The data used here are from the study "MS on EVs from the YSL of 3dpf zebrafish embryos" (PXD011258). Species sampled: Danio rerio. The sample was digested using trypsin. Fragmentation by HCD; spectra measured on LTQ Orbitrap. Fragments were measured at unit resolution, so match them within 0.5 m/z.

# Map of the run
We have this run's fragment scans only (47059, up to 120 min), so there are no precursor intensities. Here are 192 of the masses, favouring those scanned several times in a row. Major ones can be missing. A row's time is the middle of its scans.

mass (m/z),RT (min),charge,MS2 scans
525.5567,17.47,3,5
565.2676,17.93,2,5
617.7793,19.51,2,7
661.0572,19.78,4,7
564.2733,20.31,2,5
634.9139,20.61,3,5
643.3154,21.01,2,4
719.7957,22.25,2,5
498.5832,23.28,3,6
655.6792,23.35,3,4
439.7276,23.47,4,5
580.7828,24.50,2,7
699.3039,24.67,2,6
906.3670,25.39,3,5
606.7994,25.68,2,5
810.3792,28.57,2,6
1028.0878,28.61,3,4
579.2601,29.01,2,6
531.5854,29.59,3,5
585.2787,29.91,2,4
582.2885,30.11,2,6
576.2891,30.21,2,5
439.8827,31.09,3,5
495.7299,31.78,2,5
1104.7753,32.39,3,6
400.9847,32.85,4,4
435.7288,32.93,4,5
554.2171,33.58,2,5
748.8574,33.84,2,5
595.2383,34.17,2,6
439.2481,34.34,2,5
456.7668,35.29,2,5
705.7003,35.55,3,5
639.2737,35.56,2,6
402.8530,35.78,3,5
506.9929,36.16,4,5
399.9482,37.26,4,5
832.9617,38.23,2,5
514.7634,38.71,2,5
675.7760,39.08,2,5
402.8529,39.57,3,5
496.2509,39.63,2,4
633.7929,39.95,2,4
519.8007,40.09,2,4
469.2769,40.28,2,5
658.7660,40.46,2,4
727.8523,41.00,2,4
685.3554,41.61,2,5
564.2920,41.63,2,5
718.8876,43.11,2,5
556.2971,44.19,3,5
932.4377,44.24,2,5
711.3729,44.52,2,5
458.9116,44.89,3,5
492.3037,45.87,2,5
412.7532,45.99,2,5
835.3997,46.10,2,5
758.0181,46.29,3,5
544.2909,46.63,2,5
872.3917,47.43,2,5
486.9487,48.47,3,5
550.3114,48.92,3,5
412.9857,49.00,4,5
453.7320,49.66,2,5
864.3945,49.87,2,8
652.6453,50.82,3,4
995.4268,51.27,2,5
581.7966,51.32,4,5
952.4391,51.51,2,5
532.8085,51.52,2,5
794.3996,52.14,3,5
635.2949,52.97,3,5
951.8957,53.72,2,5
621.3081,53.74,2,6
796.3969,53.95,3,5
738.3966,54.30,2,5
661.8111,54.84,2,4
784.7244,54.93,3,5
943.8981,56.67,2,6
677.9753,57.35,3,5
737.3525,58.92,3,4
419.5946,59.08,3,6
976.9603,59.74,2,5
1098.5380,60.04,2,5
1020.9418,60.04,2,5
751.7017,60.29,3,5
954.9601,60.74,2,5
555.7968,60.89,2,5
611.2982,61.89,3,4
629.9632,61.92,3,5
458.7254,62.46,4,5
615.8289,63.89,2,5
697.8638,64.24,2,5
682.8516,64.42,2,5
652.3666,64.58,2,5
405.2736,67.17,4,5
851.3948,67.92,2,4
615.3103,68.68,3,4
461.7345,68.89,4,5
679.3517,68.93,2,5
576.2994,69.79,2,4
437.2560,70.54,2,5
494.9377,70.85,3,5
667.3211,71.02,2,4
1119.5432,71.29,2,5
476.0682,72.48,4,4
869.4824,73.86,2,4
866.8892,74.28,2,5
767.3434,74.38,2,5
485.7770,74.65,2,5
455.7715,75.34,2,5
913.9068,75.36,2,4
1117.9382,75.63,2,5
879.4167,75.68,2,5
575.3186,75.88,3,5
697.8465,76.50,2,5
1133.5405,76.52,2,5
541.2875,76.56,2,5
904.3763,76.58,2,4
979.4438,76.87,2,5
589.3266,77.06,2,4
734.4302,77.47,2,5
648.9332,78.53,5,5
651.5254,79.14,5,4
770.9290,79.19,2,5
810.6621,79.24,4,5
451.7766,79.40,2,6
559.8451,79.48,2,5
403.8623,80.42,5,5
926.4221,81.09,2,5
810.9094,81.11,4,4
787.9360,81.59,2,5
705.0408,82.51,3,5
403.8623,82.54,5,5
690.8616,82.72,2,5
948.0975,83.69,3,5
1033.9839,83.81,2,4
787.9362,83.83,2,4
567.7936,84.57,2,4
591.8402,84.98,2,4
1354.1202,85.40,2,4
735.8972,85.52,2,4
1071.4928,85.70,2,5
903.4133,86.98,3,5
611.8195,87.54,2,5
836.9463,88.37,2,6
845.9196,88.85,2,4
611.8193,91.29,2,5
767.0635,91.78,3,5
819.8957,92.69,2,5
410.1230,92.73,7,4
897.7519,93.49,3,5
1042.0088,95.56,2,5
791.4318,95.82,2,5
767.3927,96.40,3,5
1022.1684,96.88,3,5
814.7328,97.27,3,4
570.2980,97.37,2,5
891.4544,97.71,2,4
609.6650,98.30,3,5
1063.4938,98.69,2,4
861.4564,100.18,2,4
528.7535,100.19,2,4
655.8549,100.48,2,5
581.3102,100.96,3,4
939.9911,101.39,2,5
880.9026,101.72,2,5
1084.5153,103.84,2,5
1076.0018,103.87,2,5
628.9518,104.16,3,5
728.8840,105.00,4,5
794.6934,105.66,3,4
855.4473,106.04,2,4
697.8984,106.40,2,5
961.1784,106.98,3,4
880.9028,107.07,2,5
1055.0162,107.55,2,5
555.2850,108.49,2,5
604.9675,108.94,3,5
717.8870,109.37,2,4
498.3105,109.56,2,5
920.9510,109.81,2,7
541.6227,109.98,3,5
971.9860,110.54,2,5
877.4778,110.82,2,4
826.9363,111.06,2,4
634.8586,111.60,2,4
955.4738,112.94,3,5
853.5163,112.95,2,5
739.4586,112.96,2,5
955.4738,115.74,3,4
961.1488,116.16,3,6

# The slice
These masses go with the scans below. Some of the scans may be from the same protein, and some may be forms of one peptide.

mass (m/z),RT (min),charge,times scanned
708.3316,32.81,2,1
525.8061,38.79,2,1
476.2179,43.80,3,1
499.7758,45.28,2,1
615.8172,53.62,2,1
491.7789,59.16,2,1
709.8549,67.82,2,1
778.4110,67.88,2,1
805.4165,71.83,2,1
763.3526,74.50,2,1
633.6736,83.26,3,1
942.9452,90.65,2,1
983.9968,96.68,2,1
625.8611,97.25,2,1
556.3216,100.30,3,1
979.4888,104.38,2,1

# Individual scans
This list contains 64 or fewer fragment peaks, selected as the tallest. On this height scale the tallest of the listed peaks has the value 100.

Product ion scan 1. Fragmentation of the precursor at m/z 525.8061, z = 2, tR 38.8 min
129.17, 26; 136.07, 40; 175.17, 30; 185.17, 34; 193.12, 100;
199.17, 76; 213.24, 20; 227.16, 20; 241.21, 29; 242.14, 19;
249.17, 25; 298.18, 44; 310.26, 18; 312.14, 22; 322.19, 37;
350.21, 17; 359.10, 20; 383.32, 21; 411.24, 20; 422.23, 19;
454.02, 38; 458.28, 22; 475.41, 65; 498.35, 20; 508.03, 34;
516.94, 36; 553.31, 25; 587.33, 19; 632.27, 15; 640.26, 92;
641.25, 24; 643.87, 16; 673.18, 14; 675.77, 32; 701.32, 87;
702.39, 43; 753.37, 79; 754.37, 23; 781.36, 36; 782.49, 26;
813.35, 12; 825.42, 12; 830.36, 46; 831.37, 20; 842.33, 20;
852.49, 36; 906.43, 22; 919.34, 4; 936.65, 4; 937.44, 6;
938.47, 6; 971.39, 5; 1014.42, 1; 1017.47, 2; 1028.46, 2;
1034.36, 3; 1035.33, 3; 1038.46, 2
What each peak is:
175.17,y1
312.14,y2
454.02,y4
553.31,y5
640.26,y6
753.37,y7
852.49,y8
475.41,y9++
199.17,b2
298.18,b3
411.24,b4
498.35,b5
383.32,y3 or a4
516.94,prec-H2O++
641.25,y6 13C
754.37,y7 13C
Assignment: TPVLSVAAHR, 99%
Protein: Prostaglandin F2 receptor negative regulator (ptgfrna, A0ACD6B654)

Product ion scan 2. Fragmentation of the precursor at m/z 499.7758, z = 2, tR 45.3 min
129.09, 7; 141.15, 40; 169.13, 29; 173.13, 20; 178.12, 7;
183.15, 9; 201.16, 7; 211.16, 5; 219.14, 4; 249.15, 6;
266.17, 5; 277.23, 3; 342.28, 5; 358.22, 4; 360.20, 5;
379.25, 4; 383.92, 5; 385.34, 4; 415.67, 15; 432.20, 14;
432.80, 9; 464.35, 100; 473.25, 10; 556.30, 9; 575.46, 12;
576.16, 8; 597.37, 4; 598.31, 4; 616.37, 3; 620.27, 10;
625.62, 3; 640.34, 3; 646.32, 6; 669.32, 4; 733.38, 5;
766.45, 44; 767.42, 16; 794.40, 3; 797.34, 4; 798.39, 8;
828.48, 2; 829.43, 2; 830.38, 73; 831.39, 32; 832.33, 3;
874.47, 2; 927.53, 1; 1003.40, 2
What each peak is:
360.20,y4
473.25,y5
620.27,y6
733.38,y7
830.38,y8
415.67,y8++
927.53,y9
464.35,y9++
169.13,b2
266.17,b3
379.25,b4
767.42,b8
141.15,a2
831.39,y8 13C
Assignment: APPLM[+15.9949]IAGGR, 99%
Protein: Flotillin (flot1b, Q6TH07)

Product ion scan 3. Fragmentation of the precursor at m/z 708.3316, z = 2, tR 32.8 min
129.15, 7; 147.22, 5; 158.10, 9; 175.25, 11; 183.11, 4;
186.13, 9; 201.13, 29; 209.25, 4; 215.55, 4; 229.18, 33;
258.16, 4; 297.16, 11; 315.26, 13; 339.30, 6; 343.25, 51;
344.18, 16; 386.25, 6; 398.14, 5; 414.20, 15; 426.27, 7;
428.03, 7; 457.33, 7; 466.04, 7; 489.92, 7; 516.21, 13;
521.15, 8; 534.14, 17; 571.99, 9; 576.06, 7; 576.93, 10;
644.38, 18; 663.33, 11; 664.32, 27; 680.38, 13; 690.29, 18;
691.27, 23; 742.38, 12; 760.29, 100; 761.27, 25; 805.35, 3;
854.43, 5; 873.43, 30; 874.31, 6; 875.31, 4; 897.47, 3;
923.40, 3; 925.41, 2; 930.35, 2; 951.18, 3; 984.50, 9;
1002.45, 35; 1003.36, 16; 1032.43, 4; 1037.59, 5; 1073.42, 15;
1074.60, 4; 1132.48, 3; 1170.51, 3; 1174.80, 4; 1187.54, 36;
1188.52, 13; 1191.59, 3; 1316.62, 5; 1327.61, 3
What each peak is:
147.22,y1
534.14,y4
663.33,y5
760.29,y6
873.43,y7
1002.45,y8
1073.42,y9
1187.54,y10
1316.62,y11
229.18,b2
343.25,b3
414.20,b4
129.15,y1-H2O
258.16,y2-H2O
516.21,y4-H2O
742.38,y6-H2O
984.50,y8-H2O
1170.51,y10-NH3
201.13,a2
315.26,a3
386.25,a4
854.43,a8
761.27,y6 13C
874.31,y7 13C
1003.36,y8 13C
1074.60,y9 13C
1188.52,y10 13C
Assignment: VENAELPEEEEK, 99%
Protein: 26S proteasome non-ATPase regulatory subunit 1 (psmd1, F1QK93)

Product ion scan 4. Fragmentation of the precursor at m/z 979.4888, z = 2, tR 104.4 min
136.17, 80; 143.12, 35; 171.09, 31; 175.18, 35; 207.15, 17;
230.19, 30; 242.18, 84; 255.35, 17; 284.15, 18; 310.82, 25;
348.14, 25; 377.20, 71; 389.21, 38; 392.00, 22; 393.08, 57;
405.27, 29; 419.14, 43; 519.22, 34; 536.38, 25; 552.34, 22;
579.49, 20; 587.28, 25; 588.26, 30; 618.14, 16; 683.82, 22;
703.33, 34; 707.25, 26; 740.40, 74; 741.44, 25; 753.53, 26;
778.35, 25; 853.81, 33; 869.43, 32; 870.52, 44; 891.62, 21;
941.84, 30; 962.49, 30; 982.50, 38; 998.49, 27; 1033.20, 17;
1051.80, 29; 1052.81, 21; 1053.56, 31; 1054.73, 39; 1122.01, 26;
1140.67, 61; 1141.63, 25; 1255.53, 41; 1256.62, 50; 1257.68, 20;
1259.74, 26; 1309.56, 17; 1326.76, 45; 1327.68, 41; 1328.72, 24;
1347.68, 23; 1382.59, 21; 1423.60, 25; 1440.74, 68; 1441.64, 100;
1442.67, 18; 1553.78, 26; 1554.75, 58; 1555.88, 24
What each peak is:
175.18,y1
389.21,y3
552.34,y4
740.40,y6
869.43,y7
982.50,y8
1053.56,y9
1140.67,y10
1255.53,y11
1326.76,y12
1440.74,y13
1553.78,y14
171.09,b2
242.18,b3
405.27,b4
703.33,b7
1309.56,y12-NH3
1423.60,y13-NH3
143.12,a2
377.20,a4
136.17,imm. Y
741.44,y6 13C
1141.63,y10 13C
1327.68,y12 13C
Assignment: AVAYINADSAIEGMYTLR, 99%
Protein: Glutamate carboxypeptidase 2 (naalad2, A0AB32T4W2)

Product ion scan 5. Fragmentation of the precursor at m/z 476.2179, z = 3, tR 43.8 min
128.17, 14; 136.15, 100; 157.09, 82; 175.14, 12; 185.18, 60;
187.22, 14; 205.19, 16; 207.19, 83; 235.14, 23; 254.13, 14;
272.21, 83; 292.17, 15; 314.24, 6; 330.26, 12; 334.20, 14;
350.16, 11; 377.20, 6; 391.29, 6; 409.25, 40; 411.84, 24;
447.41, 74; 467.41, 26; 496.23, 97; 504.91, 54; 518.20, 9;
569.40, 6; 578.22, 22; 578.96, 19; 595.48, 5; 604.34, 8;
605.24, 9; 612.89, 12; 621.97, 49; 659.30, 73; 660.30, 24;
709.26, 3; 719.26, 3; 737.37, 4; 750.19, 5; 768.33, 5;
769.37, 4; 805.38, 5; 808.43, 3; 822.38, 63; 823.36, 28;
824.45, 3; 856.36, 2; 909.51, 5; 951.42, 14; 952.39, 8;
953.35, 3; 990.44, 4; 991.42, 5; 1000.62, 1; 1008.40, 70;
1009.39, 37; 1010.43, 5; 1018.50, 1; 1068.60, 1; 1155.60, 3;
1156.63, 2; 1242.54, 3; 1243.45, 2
What each peak is: none made
Assignment: not identified

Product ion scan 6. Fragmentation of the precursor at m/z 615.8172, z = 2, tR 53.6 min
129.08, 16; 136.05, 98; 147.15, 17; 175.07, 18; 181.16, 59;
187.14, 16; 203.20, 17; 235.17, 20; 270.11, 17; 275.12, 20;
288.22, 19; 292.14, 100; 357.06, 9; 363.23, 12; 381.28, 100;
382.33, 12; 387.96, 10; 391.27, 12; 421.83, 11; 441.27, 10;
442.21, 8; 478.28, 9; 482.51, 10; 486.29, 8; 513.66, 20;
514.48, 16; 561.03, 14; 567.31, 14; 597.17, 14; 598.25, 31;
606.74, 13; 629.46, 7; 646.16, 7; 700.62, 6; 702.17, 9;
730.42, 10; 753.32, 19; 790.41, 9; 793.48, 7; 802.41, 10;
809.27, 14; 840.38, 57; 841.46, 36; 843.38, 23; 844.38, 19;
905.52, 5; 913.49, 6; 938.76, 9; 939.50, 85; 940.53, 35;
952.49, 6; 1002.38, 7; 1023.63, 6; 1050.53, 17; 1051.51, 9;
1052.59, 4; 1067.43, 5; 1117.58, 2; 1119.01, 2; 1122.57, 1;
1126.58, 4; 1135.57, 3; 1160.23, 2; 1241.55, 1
What each peak is:
147.15,y1
381.28,y3
567.31,y5
753.32,y6
840.38,y7
939.50,y8
292.14,b2
391.27,b3
478.28,b4
129.08,y1-H2O
1050.53,y9-NH3
275.12,b2-NH3
646.16,b5-H2O
363.23,a3 or y3-H2O
606.74,prec-H2O++
382.33,y3 13C
841.46,y7 13C
940.53,y8 13C
1051.51,y9-NH3 13C
Assignment: YQVSWSVPHK, 99%
Protein: Translocon-associated protein subunit delta (ssr4, Q6IQ57)

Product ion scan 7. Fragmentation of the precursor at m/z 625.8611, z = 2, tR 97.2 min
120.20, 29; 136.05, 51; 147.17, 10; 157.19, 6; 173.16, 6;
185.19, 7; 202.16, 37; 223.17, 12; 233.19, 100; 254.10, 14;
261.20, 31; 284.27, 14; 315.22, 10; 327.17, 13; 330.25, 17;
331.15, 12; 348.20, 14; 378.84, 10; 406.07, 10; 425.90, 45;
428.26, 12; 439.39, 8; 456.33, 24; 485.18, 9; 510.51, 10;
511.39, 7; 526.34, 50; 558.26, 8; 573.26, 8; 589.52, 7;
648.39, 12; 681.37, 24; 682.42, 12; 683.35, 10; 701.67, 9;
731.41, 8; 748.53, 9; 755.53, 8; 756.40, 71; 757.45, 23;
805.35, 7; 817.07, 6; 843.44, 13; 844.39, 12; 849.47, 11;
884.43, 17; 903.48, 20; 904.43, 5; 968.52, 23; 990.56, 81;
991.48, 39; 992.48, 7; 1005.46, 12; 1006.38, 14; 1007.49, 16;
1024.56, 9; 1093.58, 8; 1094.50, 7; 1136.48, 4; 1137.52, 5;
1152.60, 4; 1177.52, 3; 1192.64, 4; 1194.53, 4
What each peak is:
147.17,y1
558.26,y5
756.40,y7
378.84,y7++
903.48,y8
990.56,y9
261.20,b2
348.20,b3
233.19,a2
330.25,b3-H2O or y6++
757.45,y7 13C
904.43,y8 13C
991.48,y9 13C
Assignment: FISFPTQVLAK, 90%
Protein: Adenosine 3'-phospho 5'-phosphosulfate transporter 1 (slc35b2, Q6P101)

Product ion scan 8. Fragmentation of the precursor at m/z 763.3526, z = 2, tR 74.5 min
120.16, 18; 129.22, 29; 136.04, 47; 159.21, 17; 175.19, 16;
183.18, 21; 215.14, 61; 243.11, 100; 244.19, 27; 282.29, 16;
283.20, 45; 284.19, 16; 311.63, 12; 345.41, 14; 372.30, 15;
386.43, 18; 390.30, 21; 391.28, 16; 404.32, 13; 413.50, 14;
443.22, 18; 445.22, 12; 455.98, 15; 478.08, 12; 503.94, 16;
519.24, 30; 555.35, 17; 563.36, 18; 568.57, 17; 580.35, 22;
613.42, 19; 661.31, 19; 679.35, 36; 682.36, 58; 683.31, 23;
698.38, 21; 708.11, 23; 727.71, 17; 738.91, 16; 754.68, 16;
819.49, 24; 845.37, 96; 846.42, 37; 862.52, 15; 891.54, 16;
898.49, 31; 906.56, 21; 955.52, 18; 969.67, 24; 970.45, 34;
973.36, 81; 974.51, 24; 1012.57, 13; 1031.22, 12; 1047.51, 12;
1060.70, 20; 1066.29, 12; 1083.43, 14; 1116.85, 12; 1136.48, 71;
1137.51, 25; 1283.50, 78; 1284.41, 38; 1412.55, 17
What each peak is:
175.19,y1
519.24,y4
682.36,y5
845.37,y6
973.36,y7
1136.48,y8
1283.50,y9
1412.55,y10
243.11,b2
390.30,b3
372.30,b3-H2O
215.14,a2
120.16,imm. F
136.04,imm. Y
683.31,y5 13C
846.42,y6 13C
974.51,y7 13C
1137.51,y8 13C
1284.41,y9 13C
Assignment: LEFYQYYQESR, 99%
Protein: Equilibrative nucleoside transporter 1 (slc29a1b, A0ACD6B7M7)

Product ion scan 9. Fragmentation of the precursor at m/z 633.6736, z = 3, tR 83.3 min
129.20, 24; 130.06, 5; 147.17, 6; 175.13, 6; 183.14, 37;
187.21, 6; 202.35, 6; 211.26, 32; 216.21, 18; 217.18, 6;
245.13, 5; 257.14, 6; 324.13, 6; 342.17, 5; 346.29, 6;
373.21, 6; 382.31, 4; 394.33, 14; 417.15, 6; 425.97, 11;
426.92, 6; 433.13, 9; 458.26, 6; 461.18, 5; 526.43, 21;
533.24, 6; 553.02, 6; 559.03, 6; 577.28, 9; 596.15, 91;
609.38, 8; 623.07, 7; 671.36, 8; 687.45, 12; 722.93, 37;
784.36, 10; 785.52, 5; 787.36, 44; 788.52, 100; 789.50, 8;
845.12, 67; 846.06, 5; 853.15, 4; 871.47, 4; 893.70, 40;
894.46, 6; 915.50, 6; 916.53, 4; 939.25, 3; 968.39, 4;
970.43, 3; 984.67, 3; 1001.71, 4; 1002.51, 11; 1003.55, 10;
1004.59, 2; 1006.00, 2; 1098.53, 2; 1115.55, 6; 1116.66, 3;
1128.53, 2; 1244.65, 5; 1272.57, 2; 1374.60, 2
What each peak is:
147.17,y1
346.29,y3
417.15,y4
577.28,y5
787.36,y7
394.33,y7++
915.50,y8
458.26,y8++
1002.51,y9
1115.55,y10
1244.65,y11
623.07,y11++
687.45,y12++
722.93,y13++
788.52,y14++
845.12,y15++
893.70,y16++
596.15,y16+++
211.26,b2
324.13,b3
784.36,b7
257.14,y2-H2O
183.14,a2
129.20,y1-H2O or y2-H2O++
526.43,b5 or y14+++
785.52,b7 13C
916.53,y8 13C
1116.66,y10 13C
Assignment: LPLMAEEISKPLC[+57.0215]AAQK, 99%
Protein: Flotillin (flot1b, Q6TH07)

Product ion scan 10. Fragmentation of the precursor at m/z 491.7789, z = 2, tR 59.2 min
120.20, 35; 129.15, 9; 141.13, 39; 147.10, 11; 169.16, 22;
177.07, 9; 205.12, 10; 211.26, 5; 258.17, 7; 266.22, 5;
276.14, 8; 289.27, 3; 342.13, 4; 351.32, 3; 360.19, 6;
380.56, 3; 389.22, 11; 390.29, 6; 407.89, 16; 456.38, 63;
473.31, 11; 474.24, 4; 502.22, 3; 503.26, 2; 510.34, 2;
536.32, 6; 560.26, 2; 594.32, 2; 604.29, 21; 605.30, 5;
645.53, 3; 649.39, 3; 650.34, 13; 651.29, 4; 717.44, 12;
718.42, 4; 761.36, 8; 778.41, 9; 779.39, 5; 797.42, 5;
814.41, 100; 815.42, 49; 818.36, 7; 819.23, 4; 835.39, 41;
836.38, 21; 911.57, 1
Relative to scan 2, the neutral mass is about 15.99 Da lighter. Shared peaks include that scan's b2, b3, y4 and y5. Shifted by that mass, divided by the ion's charge: that scan's y6 to 604.29, y7 to 717.44, y8 to 814.41, y8++ to 407.89, y9 to 911.57.
What each peak is:
289.27,y3
360.19,y4
473.31,y5
604.29,y6
717.44,y7
814.41,y8
407.89,y8++
911.57,y9
456.38,y9++
169.16,b2
266.22,b3
510.34,b5
342.13,y4-H2O
797.42,y8-NH3
141.13,a2
351.32,a4
474.24,y5 13C
718.42,y7 13C
815.42,y8 13C
Assignment: APPLMIAGGR, 99%
Protein: Flotillin (flot1b, Q6TH07)

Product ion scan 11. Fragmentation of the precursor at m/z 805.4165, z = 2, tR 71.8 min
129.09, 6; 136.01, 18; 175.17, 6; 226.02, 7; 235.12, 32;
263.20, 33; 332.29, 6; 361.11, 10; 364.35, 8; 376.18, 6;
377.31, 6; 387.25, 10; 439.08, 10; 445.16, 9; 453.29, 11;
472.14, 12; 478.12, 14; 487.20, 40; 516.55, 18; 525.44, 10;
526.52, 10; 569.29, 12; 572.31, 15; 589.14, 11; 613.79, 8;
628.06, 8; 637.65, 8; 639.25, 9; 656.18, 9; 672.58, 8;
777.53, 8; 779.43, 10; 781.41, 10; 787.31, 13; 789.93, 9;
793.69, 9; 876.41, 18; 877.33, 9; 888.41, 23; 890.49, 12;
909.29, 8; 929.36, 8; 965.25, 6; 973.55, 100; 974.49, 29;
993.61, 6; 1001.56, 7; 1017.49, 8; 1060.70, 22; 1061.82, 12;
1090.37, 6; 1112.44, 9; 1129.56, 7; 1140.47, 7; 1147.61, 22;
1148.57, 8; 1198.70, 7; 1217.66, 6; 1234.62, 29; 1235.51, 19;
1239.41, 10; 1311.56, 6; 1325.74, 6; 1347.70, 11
What each peak is:
175.17,y1
569.29,y5
779.43,y7
876.41,y8
439.08,y8++
973.55,y9
487.20,y9++
1060.70,y10
1147.61,y11
1234.62,y12
1347.70,y13
263.20,b2
376.18,b3
1129.56,y11-H2O
1217.66,y12-NH3
445.16,b4-H2O
1198.70,b12-NH3
235.12,a2
136.01,imm. Y
877.33,y8 13C
974.49,y9 13C
1061.82,y10 13C
1148.57,y11 13C
1235.51,y12 13C
Assignment: VYLSSSPPPLSSYGR, 99%
Protein: 5'-3' exonuclease PLD3 isoform X1 (pld7, E9QJQ5)

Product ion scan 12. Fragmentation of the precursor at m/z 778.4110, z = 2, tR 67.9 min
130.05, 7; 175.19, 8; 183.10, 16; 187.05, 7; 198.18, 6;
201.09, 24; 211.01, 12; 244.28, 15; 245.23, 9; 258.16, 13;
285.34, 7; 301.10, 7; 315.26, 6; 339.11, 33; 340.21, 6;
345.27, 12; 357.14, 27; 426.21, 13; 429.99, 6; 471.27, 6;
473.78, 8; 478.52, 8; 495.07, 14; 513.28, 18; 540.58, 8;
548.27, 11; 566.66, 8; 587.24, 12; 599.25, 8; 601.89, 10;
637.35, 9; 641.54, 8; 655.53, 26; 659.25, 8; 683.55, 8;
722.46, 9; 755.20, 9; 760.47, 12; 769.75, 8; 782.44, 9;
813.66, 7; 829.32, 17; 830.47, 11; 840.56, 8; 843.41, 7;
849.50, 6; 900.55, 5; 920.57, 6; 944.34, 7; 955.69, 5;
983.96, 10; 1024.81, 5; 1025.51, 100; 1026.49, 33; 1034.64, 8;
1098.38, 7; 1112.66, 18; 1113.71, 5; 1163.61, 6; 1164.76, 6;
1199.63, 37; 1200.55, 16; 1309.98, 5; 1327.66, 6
What each peak is:
244.28,y2
345.27,y3
659.25,y5
829.32,y7
1112.66,y10
1199.63,y11
1327.66,y12
357.14,b3
130.05,y1-NH3
655.53,y12-H2O++
211.01,b2-H2O
339.11,b3-H2O
426.21,b4-H2O
201.09,a2
1025.51,y9 or b10
830.47,y7 13C
1113.71,y10 13C
1200.55,y11 13C
Assignment: EVQSSPVAVQWTPK, 99%
Protein: Prostaglandin F2 receptor negative regulator (ptgfrna, A0ACD6B654)

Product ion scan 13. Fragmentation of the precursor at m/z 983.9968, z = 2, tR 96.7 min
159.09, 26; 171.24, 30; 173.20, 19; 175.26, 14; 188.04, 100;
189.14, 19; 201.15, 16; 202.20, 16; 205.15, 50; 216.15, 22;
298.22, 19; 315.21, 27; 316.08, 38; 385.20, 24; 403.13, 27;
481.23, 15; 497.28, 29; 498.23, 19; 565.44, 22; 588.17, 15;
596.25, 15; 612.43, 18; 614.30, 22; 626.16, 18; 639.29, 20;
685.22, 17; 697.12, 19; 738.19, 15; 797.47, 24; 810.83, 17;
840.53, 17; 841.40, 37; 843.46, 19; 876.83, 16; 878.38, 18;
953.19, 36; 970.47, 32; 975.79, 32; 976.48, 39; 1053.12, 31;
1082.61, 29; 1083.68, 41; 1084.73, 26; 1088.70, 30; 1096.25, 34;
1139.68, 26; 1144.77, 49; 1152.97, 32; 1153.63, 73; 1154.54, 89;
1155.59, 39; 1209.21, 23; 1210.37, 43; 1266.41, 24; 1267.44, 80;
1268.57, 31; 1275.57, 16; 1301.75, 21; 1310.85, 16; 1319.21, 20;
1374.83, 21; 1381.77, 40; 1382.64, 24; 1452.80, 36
What each peak is:
175.26,y1
497.28,y4
626.16,y5
840.53,y7
1082.61,y9
1153.63,y10
403.13,b4
385.20,b4-H2O
797.47,b8-NH3
1452.80,b14-H2O
Assignment: SEGEIANIALETLEGHQR, 90%
Protein: Flotillin (flot1b, Q6TH07)

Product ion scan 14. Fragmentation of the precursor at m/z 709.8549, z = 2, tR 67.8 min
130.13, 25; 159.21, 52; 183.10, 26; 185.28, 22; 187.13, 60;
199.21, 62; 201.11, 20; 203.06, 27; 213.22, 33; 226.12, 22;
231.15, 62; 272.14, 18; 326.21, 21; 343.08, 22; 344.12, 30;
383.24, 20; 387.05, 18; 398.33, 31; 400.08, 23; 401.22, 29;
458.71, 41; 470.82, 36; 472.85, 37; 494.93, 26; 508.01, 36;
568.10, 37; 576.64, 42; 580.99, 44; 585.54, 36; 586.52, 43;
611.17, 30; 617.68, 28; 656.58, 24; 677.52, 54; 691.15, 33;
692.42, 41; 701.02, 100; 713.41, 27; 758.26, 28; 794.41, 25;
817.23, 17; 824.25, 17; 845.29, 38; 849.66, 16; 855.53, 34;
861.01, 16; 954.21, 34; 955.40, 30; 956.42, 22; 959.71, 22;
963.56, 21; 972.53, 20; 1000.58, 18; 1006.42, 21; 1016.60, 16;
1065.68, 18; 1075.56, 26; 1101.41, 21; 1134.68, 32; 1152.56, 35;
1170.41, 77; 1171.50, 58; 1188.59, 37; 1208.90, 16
What each peak is:
1075.56,y10
1188.59,y11
344.12,b3
972.53,b9
1101.41,b10
326.21,b3-H2O
203.06,a2
213.22,y2-H2O or b2-H2O
231.15,y2 or b2
701.02,prec-H2O++
Assignment: ETLNDKDGVESVL, 99%
Protein: Neutral amino acid transporter A isoform X1 (slc1a4, A0ACD6B5C4)

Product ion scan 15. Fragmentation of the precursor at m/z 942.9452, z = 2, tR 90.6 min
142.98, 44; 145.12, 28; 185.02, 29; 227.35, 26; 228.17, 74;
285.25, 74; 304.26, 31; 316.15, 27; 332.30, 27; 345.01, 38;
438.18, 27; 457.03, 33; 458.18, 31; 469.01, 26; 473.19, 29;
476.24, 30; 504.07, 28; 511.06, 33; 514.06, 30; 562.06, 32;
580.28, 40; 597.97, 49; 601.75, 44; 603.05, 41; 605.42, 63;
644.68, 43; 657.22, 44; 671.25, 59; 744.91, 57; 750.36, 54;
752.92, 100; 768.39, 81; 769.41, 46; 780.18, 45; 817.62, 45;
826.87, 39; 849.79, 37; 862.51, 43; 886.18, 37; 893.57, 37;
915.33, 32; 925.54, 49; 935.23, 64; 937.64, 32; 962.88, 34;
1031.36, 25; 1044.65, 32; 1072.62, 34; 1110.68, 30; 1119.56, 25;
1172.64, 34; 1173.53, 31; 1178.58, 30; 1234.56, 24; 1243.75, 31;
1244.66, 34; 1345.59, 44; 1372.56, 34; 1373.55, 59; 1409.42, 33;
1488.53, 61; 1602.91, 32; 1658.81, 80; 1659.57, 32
What each peak is:
476.24,y4
605.42,y5
768.39,y6
915.33,y7
1044.65,y8
1172.64,y9
1243.75,y10
1372.56,y11
893.57,y15++
228.17,b2
285.25,b3
769.41,y6 13C
1173.53,y9 13C
Assignment: VQGLDEAQEFYELESK, 99%
Protein: FERM, ARHGEF and pleckstrin domain-containing protein 2 (farp2, A0A8M3ATD1)

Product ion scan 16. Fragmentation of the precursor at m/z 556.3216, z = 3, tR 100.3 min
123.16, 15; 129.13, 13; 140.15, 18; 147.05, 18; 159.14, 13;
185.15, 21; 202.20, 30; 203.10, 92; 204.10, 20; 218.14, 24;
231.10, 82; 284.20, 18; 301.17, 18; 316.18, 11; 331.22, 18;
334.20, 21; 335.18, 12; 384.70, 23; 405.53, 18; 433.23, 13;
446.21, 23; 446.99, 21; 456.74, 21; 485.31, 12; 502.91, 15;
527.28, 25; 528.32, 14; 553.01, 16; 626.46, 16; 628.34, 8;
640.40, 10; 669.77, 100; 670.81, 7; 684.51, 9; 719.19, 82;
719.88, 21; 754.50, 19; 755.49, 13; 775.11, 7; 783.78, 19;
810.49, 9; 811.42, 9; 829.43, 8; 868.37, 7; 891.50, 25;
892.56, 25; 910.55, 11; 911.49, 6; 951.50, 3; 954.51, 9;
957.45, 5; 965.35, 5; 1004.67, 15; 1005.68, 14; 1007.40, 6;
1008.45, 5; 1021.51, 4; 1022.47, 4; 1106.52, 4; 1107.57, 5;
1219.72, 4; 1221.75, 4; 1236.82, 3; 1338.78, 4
What each peak is:
147.05,y1
218.14,y2
331.22,y3
527.28,y5
640.40,y6
754.50,y7
891.50,y8
446.21,y8++
1004.67,y9
502.91,y9++
669.77,y12++
719.19,y13++
783.78,y14++
231.10,b2
129.13,y1-H2O
1219.72,b11-H2O
203.10,a2
Assignment: TEVSFVIHNLPVLAK, 99%
Protein: Selenide, water dikinase 1 (sephs1, Q7ZW38)

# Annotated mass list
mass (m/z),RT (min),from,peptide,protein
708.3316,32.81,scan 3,VENAELPEEEEK,psmd1
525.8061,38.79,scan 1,TPVLSVAAHR,ptgfrna
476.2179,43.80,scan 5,unknown,-
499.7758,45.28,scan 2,APPLM[+15.9949]IAGGR,flot1b
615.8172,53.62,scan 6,YQVSWSVPHK,ssr4
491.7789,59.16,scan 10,APPLMIAGGR,flot1b
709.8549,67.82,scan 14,ETLNDKDGVESVL,slc1a4
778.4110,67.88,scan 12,EVQSSPVAVQWTPK,ptgfrna
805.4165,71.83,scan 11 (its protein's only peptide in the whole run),VYLSSSPPPLSSYGR,pld7 (rests on one peptide)
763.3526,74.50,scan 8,LEFYQYYQESR,slc29a1b
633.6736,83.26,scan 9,LPLMAEEISKPLC[+57.0215]AAQK,flot1b
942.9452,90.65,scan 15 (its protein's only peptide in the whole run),VQGLDEAQEFYELESK,farp2 (rests on one peptide)
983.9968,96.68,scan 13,SEGEIANIALETLEGHQR,flot1b
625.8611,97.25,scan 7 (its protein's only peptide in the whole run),FISFPTQVLAK,slc35b2 (rests on one peptide)
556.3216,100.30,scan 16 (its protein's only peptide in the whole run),TEVSFVIHNLPVLAK,sephs1 (rests on one peptide)
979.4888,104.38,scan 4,AVAYINADSAIEGMYTLR,naalad2

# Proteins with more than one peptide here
- Scans 1 and 12: 2 peptides of Prostaglandin F2 receptor negative regulator (ptgfrna, A0ACD6B654). These scans cover residues 403-426 of its 743 residues.
- Scans 2, 9, 10 and 13: 3 peptides of Flotillin (flot1b, Q6TH07). These scans cover residues 19-28, 92-109 and 361-377 of its 425 residues.